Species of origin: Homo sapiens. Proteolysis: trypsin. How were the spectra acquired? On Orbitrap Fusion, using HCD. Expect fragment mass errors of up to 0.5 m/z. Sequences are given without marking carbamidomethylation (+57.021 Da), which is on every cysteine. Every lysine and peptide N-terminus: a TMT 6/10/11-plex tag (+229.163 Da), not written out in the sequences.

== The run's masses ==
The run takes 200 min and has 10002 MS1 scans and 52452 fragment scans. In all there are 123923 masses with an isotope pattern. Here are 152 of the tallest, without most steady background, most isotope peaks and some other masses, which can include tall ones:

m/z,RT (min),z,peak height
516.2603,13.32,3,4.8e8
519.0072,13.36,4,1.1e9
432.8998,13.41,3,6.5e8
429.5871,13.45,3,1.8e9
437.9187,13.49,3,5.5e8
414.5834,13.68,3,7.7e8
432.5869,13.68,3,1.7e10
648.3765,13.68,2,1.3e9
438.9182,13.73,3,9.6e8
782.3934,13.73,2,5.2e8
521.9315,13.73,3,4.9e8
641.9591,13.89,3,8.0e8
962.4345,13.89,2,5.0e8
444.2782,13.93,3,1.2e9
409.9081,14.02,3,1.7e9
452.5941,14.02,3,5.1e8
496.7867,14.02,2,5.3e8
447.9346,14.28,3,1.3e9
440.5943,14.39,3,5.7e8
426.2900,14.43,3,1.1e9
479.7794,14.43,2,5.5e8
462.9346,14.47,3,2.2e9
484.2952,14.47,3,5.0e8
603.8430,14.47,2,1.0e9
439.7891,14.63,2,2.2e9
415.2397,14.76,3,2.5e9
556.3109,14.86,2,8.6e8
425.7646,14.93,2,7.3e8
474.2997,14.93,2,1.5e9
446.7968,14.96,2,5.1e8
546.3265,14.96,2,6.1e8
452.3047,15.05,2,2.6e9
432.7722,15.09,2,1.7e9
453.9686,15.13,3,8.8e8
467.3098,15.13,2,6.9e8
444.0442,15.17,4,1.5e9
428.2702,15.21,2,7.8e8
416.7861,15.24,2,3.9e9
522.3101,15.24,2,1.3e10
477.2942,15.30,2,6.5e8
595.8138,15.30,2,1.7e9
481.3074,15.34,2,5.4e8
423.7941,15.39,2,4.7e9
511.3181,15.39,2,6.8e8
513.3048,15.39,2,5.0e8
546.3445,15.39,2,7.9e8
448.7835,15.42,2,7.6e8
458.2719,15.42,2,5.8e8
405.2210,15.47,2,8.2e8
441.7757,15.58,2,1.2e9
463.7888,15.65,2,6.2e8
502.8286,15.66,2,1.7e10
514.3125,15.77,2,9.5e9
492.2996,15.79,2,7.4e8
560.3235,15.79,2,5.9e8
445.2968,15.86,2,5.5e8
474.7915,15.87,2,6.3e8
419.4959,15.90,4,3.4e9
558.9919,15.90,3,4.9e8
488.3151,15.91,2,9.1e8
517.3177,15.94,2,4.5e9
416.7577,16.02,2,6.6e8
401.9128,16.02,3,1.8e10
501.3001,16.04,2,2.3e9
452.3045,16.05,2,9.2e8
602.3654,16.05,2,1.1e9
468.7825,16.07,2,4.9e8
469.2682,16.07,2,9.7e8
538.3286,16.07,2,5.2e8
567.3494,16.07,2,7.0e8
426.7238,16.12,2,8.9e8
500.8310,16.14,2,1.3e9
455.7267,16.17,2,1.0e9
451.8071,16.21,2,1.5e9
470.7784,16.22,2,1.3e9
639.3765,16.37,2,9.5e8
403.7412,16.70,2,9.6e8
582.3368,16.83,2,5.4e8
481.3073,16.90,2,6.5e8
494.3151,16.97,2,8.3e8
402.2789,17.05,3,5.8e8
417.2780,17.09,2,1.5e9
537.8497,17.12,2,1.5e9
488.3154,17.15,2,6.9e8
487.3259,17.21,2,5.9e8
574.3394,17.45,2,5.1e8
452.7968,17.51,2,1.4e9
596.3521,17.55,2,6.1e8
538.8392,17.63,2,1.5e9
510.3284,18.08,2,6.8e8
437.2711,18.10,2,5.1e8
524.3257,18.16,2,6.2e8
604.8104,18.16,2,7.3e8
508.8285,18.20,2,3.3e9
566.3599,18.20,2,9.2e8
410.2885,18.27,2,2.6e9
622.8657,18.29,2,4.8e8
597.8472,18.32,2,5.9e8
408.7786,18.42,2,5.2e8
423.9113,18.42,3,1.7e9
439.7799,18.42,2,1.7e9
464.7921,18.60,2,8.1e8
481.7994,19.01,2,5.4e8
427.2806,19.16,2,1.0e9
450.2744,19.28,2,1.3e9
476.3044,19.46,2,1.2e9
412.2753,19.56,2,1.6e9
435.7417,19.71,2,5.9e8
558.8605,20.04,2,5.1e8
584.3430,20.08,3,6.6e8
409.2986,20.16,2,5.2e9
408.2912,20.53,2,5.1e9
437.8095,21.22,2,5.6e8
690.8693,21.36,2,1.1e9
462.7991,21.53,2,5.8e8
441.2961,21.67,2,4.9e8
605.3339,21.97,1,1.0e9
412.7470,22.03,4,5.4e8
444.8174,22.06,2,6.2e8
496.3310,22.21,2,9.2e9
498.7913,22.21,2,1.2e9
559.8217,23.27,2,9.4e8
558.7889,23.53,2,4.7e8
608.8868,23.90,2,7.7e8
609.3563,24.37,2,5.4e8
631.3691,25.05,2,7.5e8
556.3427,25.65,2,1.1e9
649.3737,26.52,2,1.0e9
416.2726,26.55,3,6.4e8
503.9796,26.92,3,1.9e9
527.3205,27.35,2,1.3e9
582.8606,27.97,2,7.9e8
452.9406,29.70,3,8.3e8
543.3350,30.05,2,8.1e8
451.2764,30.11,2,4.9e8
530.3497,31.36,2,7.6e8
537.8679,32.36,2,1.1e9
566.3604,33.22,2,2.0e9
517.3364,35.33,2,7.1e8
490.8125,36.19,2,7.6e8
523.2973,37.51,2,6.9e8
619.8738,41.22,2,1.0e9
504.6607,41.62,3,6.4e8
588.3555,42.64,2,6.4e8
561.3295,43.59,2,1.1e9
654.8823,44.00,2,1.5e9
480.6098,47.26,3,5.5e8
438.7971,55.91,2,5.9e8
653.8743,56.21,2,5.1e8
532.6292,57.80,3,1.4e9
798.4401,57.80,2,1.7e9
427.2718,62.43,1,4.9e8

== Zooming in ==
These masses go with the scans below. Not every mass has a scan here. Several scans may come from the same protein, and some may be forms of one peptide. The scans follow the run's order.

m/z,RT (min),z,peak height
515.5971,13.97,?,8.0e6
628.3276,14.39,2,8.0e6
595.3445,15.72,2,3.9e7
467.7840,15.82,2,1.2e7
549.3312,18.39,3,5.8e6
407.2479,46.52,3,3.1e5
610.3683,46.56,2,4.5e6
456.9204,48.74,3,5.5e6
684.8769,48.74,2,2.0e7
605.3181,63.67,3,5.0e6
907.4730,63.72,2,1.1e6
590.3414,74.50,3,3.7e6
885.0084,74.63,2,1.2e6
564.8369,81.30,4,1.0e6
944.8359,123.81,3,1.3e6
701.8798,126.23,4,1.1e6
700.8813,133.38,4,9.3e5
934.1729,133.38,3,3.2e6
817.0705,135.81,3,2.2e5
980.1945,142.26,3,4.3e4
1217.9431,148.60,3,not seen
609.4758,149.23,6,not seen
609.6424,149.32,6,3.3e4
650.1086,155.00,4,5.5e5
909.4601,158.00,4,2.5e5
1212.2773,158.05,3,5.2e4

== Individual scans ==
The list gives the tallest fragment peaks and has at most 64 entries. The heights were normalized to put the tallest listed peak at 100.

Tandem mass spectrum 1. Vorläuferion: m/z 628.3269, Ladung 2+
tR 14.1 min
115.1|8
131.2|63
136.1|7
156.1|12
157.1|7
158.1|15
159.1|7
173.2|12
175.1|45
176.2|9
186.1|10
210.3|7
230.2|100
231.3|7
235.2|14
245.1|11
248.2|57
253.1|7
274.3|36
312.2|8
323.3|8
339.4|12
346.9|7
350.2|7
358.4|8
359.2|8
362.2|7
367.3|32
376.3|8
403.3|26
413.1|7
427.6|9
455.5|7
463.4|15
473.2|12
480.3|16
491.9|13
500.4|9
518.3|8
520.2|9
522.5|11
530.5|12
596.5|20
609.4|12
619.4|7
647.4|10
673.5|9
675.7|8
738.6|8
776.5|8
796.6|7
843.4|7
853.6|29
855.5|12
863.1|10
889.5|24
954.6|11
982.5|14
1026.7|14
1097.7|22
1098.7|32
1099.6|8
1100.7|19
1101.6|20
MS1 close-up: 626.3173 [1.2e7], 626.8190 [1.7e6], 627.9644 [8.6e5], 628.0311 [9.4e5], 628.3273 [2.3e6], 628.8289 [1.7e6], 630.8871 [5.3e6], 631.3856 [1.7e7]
Peptide candidates:
- HIEEDEVR (very strong)
From: Syntaxin-3 (STX3, Q13277)
Interpreted peaks: y1 +R = 175.1; y2 +V = 274.3; y3 +E = 403.3; y4 +D = 518.3; y5 +E = 647.4; y6 +E = 776.5; y7 +I = 889.5; b1 +H = 367.3; b2 +I = 480.3; b3 +E = 609.4; b4 +E = 738.6; b5 +D = 853.6; b6 +E = 982.5; b6++ = 491.9; a1 = 339.4; a6 = 954.6; prec-H2O++ = 619.4

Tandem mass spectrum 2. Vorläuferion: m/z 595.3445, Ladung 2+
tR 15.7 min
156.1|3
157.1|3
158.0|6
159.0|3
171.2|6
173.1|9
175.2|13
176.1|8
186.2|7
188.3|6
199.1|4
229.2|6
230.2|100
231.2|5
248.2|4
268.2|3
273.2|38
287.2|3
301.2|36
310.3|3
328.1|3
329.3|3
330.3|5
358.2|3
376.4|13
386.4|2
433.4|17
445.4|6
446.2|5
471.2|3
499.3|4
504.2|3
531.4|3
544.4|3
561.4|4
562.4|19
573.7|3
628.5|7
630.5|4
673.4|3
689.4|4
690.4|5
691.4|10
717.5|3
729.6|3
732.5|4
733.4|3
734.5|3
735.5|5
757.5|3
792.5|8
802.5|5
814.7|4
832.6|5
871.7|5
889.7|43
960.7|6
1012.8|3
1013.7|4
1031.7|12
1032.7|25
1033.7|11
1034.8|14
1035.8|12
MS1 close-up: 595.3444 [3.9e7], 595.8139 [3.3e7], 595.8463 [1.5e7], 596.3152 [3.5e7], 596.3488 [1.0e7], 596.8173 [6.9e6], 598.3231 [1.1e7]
Peptide candidates:
- APTEEGK (very strong)
From: Small ribosomal subunit protein mS29 (DAP3, P51398)
Interpreted peaks: y1 +K = 376.4; y2 +G = 433.4; y3 +E = 562.4; y4 +E = 691.4; y5 +T = 792.5; y6 +P = 889.7; y6++ = 445.4; b1 +A = 301.2; b3 +PT = 499.3; b4 +E = 628.5; b5 +E = 757.5; y3-H2O = 544.4; y4-H2O = 673.4; a1 = 273.2

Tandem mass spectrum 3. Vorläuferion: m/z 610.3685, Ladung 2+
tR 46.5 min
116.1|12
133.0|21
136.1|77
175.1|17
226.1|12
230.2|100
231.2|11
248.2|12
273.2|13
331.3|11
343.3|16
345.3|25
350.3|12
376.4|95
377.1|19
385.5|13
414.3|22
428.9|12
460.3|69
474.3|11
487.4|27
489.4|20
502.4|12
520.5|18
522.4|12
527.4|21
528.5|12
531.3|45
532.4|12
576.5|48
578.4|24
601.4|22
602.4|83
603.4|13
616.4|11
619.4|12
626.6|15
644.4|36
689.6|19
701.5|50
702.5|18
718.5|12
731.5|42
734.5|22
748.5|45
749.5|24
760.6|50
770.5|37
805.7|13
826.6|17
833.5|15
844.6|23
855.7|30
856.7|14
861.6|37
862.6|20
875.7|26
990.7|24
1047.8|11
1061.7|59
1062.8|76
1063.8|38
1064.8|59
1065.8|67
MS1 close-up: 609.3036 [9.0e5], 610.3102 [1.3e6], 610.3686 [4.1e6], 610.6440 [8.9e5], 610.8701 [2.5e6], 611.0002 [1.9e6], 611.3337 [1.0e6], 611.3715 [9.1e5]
Peptide candidates:
- DDALSLK (very strong)
From: Nucleolar MIF4G domain-containing protein 1 (NOM1, Q5C9Z4)
Interpreted peaks: y1 +K = 376.4; y2 +L = 489.4; y3 +S = 576.5; y4 +L = 689.6; y5 +A = 760.6; y6 +D = 875.7; b1 +D = 345.3; b2 +D = 460.3; b3 +A = 531.3; b4 +L = 644.4; b5 +S = 731.5; b6 +L = 844.6; b6-H2O = 826.6; a4 = 616.4; prec-H2O++ = 601.4; b3 13C = 532.4

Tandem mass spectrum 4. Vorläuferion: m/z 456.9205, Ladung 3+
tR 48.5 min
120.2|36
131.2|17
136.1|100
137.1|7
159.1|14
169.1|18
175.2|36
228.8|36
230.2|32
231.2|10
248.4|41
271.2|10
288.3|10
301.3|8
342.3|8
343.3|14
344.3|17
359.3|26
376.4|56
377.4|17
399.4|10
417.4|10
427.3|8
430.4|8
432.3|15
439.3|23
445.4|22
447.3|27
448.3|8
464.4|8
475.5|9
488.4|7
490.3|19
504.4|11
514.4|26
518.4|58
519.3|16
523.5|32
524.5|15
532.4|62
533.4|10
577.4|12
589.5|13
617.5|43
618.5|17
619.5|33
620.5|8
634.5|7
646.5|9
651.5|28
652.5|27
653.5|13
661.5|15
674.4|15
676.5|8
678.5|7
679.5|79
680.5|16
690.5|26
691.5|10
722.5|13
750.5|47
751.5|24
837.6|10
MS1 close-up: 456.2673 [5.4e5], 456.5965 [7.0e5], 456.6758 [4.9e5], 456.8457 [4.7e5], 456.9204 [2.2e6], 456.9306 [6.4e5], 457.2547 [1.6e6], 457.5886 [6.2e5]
Peptide candidates:
- NTSFAYPAIR (very strong)
From: Small ribosomal subunit protein mS29 (DAP3, P51398)
Interpreted peaks: y1 +R = 175.2; y2 +I = 288.3; y3 +A = 359.3; y4++ +P = 228.8; y5 +Y = 619.5; y6 +A = 690.5; y7 +F = 837.6; b1 +N = 344.3; b2 +T = 445.4; b3 +S = 532.4; b4 +F = 679.5; b5 +A = 750.5; y3-NH3 = 342.3; y5-H2O++ = 301.3; b2-H2O = 427.3; b3-H2O = 514.4; b4-H2O = 661.5; a2 = 417.4; a4 = 651.5; a3 or y9-H2O++ = 504.4; imm. F = 120.2; imm. Y = 136.1; b3 13C = 533.4; y5 13C = 620.5; b4 13C = 680.5; y6 13C = 691.5; b5 13C = 751.5

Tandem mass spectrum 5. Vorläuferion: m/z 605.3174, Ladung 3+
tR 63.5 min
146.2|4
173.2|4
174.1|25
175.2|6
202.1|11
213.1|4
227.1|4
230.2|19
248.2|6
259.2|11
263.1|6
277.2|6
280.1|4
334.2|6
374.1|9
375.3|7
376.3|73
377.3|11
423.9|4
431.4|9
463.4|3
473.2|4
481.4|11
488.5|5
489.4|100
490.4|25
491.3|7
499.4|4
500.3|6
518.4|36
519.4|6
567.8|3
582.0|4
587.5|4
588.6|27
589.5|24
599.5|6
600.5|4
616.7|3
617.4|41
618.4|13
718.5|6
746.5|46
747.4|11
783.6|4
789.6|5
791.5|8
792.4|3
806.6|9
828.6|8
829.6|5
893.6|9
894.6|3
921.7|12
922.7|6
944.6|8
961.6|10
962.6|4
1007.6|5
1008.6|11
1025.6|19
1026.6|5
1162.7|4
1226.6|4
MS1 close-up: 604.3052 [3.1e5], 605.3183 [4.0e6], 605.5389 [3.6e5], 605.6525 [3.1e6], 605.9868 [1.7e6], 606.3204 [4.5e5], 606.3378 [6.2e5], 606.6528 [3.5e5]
Peptide candidates:
- SNSVEM(ox)DW(diox)VLK (strong)
From: Heterogeneous nuclear ribonucleoprotein H2 (HNRNPH2, P55795)
Interpreted peaks: y1 +K = 376.3; y2 +L = 489.4; y3 +V = 588.6; y4 +W(diox) = 806.6; y5 +D = 921.7; b2 +SN = 431.4; b3 +S = 518.4; b4 +V = 617.4; b5 +E = 746.5; b5++ = 374.1; b6 +M(ox) = 893.6; b7 +D = 1008.6; b8 +W(diox) = 1226.6; y4-NH3 = 789.6; b3-H2O = 500.3; y1 13C = 377.3; b3 13C = 519.4; b4 13C = 618.4; b5 13C = 747.4; b6 13C = 894.6; y5 13C = 922.7

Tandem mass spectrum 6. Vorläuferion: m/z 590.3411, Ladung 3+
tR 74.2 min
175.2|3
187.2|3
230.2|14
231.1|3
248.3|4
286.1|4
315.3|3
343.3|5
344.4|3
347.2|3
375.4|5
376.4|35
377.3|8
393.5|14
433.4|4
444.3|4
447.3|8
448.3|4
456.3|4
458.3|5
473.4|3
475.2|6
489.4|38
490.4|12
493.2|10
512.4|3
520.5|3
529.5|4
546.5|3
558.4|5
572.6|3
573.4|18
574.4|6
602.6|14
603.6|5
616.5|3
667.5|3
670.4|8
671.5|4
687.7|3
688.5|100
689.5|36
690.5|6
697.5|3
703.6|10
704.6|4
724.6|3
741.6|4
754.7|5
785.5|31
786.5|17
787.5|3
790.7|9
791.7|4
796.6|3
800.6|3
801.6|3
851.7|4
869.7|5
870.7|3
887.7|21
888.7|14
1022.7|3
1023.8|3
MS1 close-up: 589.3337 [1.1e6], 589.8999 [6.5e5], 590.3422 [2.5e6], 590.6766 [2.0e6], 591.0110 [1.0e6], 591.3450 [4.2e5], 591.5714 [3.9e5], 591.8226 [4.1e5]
Peptide candidates:
- LDDDPPPSTLLK (very strong)
From: Small ribosomal subunit protein uS15m (MRPS15, P82914)
Interpreted peaks: y1 +K = 376.4; y2 +L = 489.4; y3 +L = 602.6; y4 +T = 703.6; y5 +S = 790.7; y6 +P = 887.7; y7++ +P = 493.2; b1 +L = 343.3; b2 +D = 458.3; b3 +D = 573.4; b4 +D = 688.5; b5 +P = 785.5; b5++ = 393.5; b11++ = 697.5; y6-H2O = 869.7; b4-H2O = 670.4; a1 = 315.3; y1 13C = 377.3; b3 13C = 574.4; y3 13C = 603.6; b4-H2O 13C = 671.5; b4 13C = 689.5; y4 13C = 704.6; b5 13C = 786.5; y5 13C = 791.7; y6 13C = 888.7

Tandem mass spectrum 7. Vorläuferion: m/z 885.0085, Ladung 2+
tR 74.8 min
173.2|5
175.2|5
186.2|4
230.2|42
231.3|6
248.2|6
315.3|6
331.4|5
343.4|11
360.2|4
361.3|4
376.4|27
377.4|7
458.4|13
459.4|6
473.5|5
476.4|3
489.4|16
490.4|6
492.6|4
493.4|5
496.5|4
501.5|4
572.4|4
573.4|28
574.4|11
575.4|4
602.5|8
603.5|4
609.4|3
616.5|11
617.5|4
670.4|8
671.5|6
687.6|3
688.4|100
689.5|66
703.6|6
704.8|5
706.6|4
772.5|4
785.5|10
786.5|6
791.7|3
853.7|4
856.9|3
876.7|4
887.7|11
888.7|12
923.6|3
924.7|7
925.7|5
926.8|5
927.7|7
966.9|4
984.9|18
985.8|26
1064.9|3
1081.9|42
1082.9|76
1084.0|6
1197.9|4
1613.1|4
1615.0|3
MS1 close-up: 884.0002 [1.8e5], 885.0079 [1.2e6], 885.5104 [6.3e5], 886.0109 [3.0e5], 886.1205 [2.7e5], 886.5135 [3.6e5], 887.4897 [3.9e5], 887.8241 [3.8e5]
Same neutral mass as scan 6, at another charge. Shared peaks include scan 6's b3, b4, b5, y1, y2, y3, y4 and y6.
Peptide candidates:
- LDDDPPPSTLLK (very strong)
From: Small ribosomal subunit protein uS15m (MRPS15, P82914)
Interpreted peaks: y1 +K = 376.4; y2 +L = 489.4; y3 +L = 602.5; y4 +T = 703.6; y6 +PS = 887.7; y7 +P = 984.9; y8 +P = 1081.9; b1 +L = 343.4; b2 +D = 458.4; b3 +D = 573.4; b4 +D = 688.4; b5 +P = 785.5; y7-H2O = 966.9; b4-H2O = 670.4; a1 = 315.3; y1 13C = 377.4; b2 13C = 459.4; y2 13C = 490.4; b3 13C = 574.4; y3 13C = 603.5; b5 13C = 786.5

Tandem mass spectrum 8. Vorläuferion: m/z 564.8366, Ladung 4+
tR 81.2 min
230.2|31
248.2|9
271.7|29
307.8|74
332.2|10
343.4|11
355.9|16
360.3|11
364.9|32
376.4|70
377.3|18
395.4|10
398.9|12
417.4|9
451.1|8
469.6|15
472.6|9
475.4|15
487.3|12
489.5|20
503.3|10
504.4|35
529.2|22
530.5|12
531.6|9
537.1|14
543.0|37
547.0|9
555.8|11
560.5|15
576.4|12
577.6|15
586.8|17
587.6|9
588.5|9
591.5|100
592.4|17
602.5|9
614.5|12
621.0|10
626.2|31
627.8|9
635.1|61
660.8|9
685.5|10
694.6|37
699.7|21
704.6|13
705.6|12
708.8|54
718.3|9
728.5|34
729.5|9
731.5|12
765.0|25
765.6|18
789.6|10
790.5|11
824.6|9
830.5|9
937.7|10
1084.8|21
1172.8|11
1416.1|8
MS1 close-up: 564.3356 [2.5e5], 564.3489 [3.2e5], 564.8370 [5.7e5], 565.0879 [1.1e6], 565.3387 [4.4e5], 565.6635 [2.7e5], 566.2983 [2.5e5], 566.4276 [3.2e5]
Peptide candidates:
- IRDPILFPSFIHSQK (very strong)
From: Catalase (CAT, P04040)
Interpreted peaks: y1 +K = 376.4; y2 +Q = 504.4; y3 +S = 591.5; y4 +H = 728.5; y4++ = 364.9; y8 = 1172.8; y9++ +F = 660.8; b1 +I = 343.4; b3 +RD = 614.5; b3++ = 307.8; b6 +PIL = 937.7; b6++ = 469.6; b7 +F = 1084.8; b7++ = 543.0; b9++ +PS = 635.1; b10++ +F = 708.8; b9-H2O++ = 626.2; b10-H2O++ = 699.7; y8++ or y13+++ = 586.8; b5 or y5-NH3 = 824.6; prec-H2O++++ = 560.5; y1 13C = 377.3; y3 13C = 592.4; y4 13C = 729.5

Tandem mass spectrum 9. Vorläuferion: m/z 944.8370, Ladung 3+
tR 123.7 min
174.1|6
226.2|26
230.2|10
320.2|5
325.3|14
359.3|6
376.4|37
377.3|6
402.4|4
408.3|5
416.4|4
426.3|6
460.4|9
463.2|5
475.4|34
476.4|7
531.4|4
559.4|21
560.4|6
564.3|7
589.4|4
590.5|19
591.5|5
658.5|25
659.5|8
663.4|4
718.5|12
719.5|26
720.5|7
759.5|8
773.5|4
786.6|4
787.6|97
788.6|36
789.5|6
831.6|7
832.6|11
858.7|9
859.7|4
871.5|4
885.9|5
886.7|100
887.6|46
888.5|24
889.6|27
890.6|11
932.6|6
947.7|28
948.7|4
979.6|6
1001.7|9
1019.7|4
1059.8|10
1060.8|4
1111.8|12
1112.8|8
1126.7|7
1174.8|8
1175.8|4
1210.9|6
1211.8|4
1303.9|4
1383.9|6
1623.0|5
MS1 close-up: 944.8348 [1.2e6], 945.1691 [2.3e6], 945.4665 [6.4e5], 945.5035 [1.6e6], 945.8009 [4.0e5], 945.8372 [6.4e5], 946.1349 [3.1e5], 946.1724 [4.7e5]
Peptide candidates:
- ETVVEVPQVTW(diox)EDIGGLEDVK (strong)
From: Transitional endoplasmic reticulum ATPase (VCP, P55072)
Interpreted peaks: y1 +K = 376.4; y2 +V = 475.4; y3 +D = 590.5; y4 +E = 719.5; y5 +L = 832.6; y6 +G = 889.6; y8 +IG = 1059.8; y9 +D = 1174.8; y10 +E = 1303.9; y12 +TW(diox) = 1623.0; b1 +E = 359.3; b2 +T = 460.4; b3 +V = 559.4; b4 +V = 658.5; b5 +E = 787.6; b6 +V = 886.7; b8 +PQ = 1111.8; b9 +V = 1210.9; a3 = 531.4; a5 = 759.5; a6 = 858.7; y1 13C = 377.3; y2 13C = 476.4; b3 13C = 560.4; y3 13C = 591.5; b4 13C = 659.5; y4 13C = 720.5; b5 13C = 788.6; y6 13C = 890.6; y8 13C = 1060.8; b8 13C = 1112.8; y9 13C = 1175.8; b9 13C = 1211.8

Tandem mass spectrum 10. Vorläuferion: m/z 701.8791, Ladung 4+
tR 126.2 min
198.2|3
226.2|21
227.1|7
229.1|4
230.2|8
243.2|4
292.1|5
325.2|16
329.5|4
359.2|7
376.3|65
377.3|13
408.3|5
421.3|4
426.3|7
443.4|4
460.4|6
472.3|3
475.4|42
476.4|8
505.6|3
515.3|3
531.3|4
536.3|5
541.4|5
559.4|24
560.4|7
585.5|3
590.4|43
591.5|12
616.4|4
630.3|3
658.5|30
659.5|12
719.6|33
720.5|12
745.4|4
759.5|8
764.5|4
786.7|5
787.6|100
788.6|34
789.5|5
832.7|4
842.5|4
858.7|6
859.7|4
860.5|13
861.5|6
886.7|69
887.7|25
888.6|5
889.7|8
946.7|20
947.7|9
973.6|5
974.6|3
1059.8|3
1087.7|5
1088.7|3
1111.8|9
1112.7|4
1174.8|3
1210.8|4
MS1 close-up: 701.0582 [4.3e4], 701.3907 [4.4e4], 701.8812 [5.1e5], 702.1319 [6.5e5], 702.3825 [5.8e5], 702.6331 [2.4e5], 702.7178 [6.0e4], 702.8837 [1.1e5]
Compared with scan 9, the neutral mass is about 28.00 Da lighter. Shared peaks include scan 9's y1, y2, y3, y4, y5, y6, y8 and y9.
Peptide candidates:
- ETVVEVPQVTW(kyn)EDIGGLEDVK (moderate)
From: Transitional endoplasmic reticulum ATPase (VCP, P55072), if the peptide is right
Interpreted peaks: y1 +K = 376.3; y2 +V = 475.4; y3 +D = 590.4; y4 +E = 719.6; y5 +L = 832.7; y6 +G = 889.7; y7 +G = 946.7; y8 +I = 1059.8; y9 +D = 1174.8; b1 +E = 359.2; b2 +T = 460.4; b3 +V = 559.4; b4 +V = 658.5; b5 +E = 787.6; b6 +V = 886.7; b8 +PQ = 1111.8; b9 +V = 1210.8; b3-H2O = 541.4; a5 = 759.5; y1 13C = 377.3; y2 13C = 476.4; b3 13C = 560.4; y3 13C = 591.5; b4 13C = 659.5; y4 13C = 720.5; b5 13C = 788.6; b6 13C = 887.7; y7 13C = 947.7; b8 13C = 1112.7

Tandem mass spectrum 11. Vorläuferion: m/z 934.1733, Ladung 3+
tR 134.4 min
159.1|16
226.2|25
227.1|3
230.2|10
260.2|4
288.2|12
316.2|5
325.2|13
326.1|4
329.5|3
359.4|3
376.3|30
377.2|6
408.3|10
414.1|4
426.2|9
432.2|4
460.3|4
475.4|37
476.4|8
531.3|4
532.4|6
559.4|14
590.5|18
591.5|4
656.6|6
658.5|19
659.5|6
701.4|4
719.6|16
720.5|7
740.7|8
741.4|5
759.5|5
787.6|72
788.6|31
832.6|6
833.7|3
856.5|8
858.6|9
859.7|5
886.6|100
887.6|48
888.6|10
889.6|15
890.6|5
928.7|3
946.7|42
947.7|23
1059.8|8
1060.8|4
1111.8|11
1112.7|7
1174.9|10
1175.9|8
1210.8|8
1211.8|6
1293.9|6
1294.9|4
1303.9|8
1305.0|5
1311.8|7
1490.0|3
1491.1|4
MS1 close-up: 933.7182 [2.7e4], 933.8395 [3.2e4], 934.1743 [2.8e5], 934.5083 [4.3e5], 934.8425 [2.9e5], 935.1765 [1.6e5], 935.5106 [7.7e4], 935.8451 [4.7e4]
Relative to scan 9, this peptide measures about 31.99 Da lighter. Shared peaks include scan 9's y2, y3, y4, y5, y6, y8, y9 and y10.
Peptide candidates:
- ETVVEVPQVTWEDIGGLEDVK (very strong)
From: Transitional endoplasmic reticulum ATPase (VCP, P55072)
Interpreted peaks: y1 +K = 376.3; y2 +V = 475.4; y3 +D = 590.5; y4 +E = 719.6; y5 +L = 832.6; y6 +G = 889.6; y7 +G = 946.7; y8 +I = 1059.8; y9 +D = 1174.9; y10 +E = 1303.9; y11 +W = 1490.0; b2 +ET = 460.3; b3 +V = 559.4; b4 +V = 658.5; b5 +E = 787.6; b6 +V = 886.6; b8 +PQ = 1111.8; b9 +V = 1210.8; b10 +T = 1311.8; b10++ = 656.6; y4-H2O = 701.4; b10-H2O = 1293.9; b11-H2O++ = 740.7; a3 = 531.3; a5 = 759.5; a6 = 858.6; imm. W = 159.1; y1 13C = 377.2; y2 13C = 476.4; y3 13C = 591.5; b4 13C = 659.5; y4 13C = 720.5; b5 13C = 788.6; y5 13C = 833.7; b6 13C = 887.6; y6 13C = 890.6; y7 13C = 947.7; y8 13C = 1060.8; b8 13C = 1112.7; y9 13C = 1175.9; b9 13C = 1211.8; b10-H2O 13C = 1294.9; y10 13C = 1305.0

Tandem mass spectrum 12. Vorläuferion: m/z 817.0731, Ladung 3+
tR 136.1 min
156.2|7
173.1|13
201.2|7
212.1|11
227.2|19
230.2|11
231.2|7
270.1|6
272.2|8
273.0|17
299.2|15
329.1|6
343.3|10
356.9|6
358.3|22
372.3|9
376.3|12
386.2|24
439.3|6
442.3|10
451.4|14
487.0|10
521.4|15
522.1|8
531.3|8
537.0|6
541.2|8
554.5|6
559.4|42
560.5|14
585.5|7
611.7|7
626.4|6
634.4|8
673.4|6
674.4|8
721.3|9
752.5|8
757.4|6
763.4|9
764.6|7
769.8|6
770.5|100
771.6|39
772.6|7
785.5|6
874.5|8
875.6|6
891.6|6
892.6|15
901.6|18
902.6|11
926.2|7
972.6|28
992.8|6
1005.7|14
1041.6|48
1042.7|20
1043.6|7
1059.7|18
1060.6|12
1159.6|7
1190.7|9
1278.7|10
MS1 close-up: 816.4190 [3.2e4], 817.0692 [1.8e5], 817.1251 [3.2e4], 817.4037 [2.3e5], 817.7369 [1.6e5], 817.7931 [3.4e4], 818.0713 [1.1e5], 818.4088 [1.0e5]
Peptide candidates:
- LSEPNMASISGQLEELYMAH (very strong)
From: Nucleolar MIF4G domain-containing protein 1 (NOM1, Q5C9Z4)
Interpreted peaks: y1 +H = 156.2; y2 +A = 227.2; y3 +M = 358.3; y4 +Y = 521.4; y5 +L = 634.4; y6 +E = 763.4; y7 +E = 892.6; y8 +L = 1005.7; y10 +GQ = 1190.7; b1 +L = 343.3; b3 +SE = 559.4; b5 +PN = 770.5; b6 +M = 901.6; b6++ = 451.4; b7 +A = 972.6; b7++ = 487.0; b8 +S = 1059.7; y7-H2O = 874.5; b5-H2O = 752.5; b8-H2O = 1041.6; b3 13C = 560.5; b5 13C = 771.6; b6 13C = 902.6; b8 13C = 1060.6

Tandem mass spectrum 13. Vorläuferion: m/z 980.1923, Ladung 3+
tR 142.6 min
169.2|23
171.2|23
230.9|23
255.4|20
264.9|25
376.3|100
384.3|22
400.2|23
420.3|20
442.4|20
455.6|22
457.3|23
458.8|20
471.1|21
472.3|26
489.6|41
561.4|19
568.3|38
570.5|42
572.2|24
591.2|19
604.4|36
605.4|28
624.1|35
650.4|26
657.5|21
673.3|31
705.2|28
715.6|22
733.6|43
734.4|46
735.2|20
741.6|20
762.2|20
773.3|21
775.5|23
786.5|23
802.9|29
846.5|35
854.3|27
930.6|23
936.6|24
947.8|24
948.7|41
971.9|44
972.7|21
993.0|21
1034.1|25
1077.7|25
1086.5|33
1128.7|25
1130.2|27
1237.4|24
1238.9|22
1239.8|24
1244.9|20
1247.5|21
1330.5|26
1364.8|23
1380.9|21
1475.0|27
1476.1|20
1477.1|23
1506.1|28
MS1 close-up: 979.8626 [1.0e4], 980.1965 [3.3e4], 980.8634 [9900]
Peptide candidates:
- AGVLSQADYLNLVQCETLEDLK via the M+1 peak (moderate)
From: V-type proton ATPase subunit d 1 (ATP6V0D1, P61421), if the peptide is right
Interpreted peaks: y1 +K = 376.3; y2 +L = 489.6; y3 +D = 604.4; y4 +E = 733.6; y5 +L = 846.5; y6 +T = 947.8; y9 +QCE = 1364.8; b3 +AGV = 457.3; b4 +L = 570.5; b5 +S = 657.5; b8 +QAD = 971.9; b12 = 1475.0; y4-H2O = 715.6; y6-NH3 = 930.6; b8 13C = 972.7; b12 13C = 1476.1

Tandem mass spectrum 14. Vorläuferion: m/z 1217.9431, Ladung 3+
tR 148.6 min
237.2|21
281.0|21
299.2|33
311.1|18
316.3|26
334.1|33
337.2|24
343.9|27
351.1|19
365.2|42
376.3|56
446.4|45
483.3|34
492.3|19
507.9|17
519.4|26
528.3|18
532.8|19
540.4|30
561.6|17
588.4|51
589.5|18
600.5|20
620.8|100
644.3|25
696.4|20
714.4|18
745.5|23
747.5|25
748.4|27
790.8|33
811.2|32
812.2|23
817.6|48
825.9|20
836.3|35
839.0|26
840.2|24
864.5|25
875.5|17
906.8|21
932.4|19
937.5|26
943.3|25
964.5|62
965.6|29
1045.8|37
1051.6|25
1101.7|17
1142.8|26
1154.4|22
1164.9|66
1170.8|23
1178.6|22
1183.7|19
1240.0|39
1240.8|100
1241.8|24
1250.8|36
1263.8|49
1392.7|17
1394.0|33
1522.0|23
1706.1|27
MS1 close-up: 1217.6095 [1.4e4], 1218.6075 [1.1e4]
Peptide candidates:
- NPVNYFAEVEQIAFDPSNM(ox)PPGIEASPDK via the M+1 peak (strong)
From: Catalase (CAT, P04040)
Interpreted peaks: y1 +K = 376.3; y3 +PD = 588.4; y6 +EAS = 875.5; y8 +GI = 1045.8; y9 +P = 1142.8; y10 +P = 1240.0; y10++ = 620.8; b3 +NPV = 540.4; b5 +NY = 817.6; b6 +F = 964.5; b9 +AEV = 1263.8; b10 +E = 1392.7; a1 = 316.3; y3 13C = 589.5; b6 13C = 965.6

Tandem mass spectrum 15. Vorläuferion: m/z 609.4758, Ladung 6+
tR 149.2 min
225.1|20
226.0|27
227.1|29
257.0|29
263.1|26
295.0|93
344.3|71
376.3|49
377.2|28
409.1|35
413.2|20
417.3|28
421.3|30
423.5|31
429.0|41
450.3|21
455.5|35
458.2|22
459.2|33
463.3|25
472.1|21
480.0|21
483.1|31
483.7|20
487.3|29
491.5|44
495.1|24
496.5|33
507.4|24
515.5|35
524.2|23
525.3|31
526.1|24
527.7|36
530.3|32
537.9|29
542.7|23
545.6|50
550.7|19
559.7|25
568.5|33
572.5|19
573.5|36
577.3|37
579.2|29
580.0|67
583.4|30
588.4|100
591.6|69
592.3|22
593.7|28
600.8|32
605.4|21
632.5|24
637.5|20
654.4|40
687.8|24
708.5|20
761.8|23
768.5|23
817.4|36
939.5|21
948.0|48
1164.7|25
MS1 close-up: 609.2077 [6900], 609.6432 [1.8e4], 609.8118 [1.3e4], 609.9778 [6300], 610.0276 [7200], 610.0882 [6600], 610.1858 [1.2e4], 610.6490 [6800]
Peptide candidates:
- NPVNYFAEVEQIAFDPSNM(ox)PPGIEASPDK via the M+1 peak (strong)
From: Catalase (CAT, P04040)
Interpreted peaks: y1 +K = 376.3; y2 +D = 491.5; y3 +P = 588.4; b1 +N = 344.3; b4 +PVN = 654.4; b5 +Y = 817.4; b8 +FAE = 1164.7; b9++ +V = 632.5; b4-NH3 = 637.5

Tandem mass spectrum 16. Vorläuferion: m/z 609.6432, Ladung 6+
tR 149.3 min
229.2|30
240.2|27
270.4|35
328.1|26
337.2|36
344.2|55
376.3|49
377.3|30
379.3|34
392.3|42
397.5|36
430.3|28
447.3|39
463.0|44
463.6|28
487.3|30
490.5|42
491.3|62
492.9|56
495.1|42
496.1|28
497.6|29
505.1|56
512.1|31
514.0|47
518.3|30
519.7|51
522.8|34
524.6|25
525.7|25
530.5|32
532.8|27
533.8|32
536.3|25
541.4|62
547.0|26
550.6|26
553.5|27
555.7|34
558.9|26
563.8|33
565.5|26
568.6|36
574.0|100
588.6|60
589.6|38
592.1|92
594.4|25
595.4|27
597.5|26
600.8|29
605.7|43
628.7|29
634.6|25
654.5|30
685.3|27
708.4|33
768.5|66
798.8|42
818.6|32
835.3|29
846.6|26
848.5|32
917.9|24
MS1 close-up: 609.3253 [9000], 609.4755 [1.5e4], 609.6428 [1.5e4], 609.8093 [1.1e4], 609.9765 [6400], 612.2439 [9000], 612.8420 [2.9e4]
Peptide candidates:
- NPVNYFAEVEQIAFDPSNM(ox)PPGIEASPDK via the M+2 peak (weak)
- DCSNGCSAECTGEGGSKEVVGTFKAK via the M+1 peak (very weak)
From: Catalase (CAT, P04040), if the peptide is right
Interpreted peaks (first sequence): y1 +K = 376.3; y2 +D = 491.3; b1 +N = 344.2; b4 +PVN = 654.5

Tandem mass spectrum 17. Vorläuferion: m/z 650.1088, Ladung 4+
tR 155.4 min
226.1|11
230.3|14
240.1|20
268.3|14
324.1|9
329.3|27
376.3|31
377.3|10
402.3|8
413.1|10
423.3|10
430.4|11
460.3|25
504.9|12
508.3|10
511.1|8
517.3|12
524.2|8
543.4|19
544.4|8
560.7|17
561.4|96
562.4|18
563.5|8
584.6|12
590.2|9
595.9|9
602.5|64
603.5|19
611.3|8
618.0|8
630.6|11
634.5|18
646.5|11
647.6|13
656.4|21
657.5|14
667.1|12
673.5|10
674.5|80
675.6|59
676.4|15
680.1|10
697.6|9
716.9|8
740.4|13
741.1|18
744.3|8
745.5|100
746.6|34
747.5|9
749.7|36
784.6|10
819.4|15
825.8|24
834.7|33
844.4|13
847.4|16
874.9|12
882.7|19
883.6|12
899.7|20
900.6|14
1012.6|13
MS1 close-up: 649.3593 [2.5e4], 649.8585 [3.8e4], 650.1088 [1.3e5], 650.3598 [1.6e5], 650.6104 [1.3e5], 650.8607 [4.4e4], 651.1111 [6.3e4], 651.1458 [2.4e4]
Peptide candidates: no reliable match

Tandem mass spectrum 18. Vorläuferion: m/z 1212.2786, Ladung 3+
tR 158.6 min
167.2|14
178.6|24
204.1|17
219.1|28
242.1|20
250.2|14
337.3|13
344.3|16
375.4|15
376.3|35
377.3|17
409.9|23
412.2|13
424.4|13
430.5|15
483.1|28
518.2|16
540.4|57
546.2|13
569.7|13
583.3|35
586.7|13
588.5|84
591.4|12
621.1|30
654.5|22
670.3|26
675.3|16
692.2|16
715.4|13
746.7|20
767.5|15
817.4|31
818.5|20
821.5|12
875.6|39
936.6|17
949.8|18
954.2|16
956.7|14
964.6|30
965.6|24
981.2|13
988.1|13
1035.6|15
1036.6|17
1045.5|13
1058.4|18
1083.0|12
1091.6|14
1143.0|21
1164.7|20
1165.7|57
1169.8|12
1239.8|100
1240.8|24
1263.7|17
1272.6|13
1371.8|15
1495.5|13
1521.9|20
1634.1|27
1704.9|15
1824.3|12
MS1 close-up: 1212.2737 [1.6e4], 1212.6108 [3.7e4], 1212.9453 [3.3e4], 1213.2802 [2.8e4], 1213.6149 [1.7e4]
Peptide candidates:
- NPVNYFAEVEQIAFDPSNMPPGIEASPDK (very strong)
From: Catalase (CAT, P04040)
Interpreted peaks: y1 +K = 376.3; y3 +PD = 588.5; y6 +EAS = 875.6; y10 = 1239.8; y18++ = 1058.4; b1 +N = 344.3; b3 +PV = 540.4; b4 +N = 654.5; b5 +Y = 817.4; b6 +F = 964.6; b6++ = 483.1; b7 +A = 1035.6; b8 +E = 1164.7; b9 +V = 1263.7; b13 = 1704.9; b2-NH3 = 424.4; b23-H2O++ = 1371.8; a6 = 936.6; b5 13C = 818.5; y10 13C = 1240.8

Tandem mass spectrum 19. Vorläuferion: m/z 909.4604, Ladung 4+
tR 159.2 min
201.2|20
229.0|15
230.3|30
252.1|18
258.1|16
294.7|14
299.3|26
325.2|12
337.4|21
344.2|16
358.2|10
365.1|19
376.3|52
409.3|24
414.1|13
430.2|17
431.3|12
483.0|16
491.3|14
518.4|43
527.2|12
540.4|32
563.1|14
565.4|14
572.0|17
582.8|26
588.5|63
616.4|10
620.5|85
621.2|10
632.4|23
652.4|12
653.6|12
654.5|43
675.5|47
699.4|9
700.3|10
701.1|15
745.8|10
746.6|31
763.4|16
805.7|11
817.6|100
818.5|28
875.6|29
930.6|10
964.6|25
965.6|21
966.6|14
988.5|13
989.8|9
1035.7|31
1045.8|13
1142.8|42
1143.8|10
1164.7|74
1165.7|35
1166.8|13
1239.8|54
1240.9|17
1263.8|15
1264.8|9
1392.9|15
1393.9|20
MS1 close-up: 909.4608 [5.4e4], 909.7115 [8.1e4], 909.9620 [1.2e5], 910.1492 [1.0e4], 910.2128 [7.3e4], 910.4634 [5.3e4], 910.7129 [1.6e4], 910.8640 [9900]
Same neutral mass as scan 18, at another charge. The peaks in common include scan 18's b6++, b7, b8, b9, y1, y3, y6 and y10.
Peptide candidates:
- NPVNYFAEVEQIAFDPSNMPPGIEASPDK (very strong)
From: Catalase (CAT, P04040)
Interpreted peaks: y1 +K = 376.3; y2 +D = 491.3; y3 +P = 588.5; y4 +S = 675.5; y5 +A = 746.6; y6 +E = 875.6; y7 +I = 988.5; y8 +G = 1045.8; y9 +P = 1142.8; y9++ = 572.0; y10 +P = 1239.8; y10++ = 620.5; b1 +N = 344.2; b3 +PV = 540.4; b4 +N = 654.5; b5 +Y = 817.6; b6 +F = 964.6; b6++ = 483.0; b7 +A = 1035.7; b7++ = 518.4; b8 +E = 1164.7; b9 +V = 1263.8; b10 +E = 1392.9; b5 13C = 818.5; y9 13C = 1143.8; b8 13C = 1165.7; y10 13C = 1240.9; b9 13C = 1264.8

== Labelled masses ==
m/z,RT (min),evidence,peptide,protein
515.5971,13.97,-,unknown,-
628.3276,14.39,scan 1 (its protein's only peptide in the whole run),HIEEDEVR,STX3 (rests on one peptide)
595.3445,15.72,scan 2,APTEEGK,DAP3
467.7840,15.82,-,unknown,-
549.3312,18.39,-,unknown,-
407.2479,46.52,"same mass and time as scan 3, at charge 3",DDALSLK,NOM1
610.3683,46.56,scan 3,DDALSLK,NOM1
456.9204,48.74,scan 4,NTSFAYPAIR,DAP3
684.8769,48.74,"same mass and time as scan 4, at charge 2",NTSFAYPAIR,DAP3
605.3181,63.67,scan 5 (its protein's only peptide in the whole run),SNSVEM(ox)DW(diox)VLK,HNRNPH2 (rests on one peptide)
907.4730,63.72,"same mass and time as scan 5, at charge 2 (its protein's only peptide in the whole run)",SNSVEM(ox)DW(diox)VLK,HNRNPH2 (rests on one peptide)
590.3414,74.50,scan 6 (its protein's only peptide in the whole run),LDDDPPPSTLLK,MRPS15 (rests on one peptide)
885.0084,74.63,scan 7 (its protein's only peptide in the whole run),LDDDPPPSTLLK,MRPS15 (rests on one peptide)
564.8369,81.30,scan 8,IRDPILFPSFIHSQK,CAT
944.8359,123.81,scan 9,ETVVEVPQVTW(diox)EDIGGLEDVK,VCP
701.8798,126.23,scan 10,ETVVEVPQVTW(kyn)EDIGGLEDVK (uncertain),"VCP, if the peptide is right"
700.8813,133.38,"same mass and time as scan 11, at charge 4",ETVVEVPQVTWEDIGGLEDVK,VCP
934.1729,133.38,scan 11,ETVVEVPQVTWEDIGGLEDVK,VCP
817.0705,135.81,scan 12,LSEPNMASISGQLEELYMAH,NOM1
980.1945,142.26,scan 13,AGVLSQADYLNLVQCETLEDLK via the M+1 peak (uncertain),"ATP6V0D1, if the peptide is right"
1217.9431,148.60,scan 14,NPVNYFAEVEQIAFDPSNM(ox)PPGIEASPDK via the M+1 peak,CAT
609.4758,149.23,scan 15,NPVNYFAEVEQIAFDPSNM(ox)PPGIEASPDK via the M+1 peak,CAT
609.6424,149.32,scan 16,NPVNYFAEVEQIAFDPSNM(ox)PPGIEASPDK via the M+2 peak (only a guess),"CAT, if the peptide is right"
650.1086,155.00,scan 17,unknown,-
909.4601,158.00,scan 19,NPVNYFAEVEQIAFDPSNMPPGIEASPDK,CAT
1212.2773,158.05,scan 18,NPVNYFAEVEQIAFDPSNMPPGIEASPDK,CAT

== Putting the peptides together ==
- Scans 2 and 4: 2 peptides of Small ribosomal subunit protein mS29 (DAP3, P51398). These scans cover residues 114-123 and 371-377 of its 398 residues.
- Scans 3 and 12: 2 peptides of Nucleolar MIF4G domain-containing protein 1 (NOM1, Q5C9Z4). These scans cover residues 372-391 and 516-522 of its 860 residues.
- Scans 8, 14, 15, 18 and 19: 2 peptides of Catalase (CAT, P04040). These scans cover residues 155-169 and 321-349 of its 527 residues. Scan 16 may belong here too.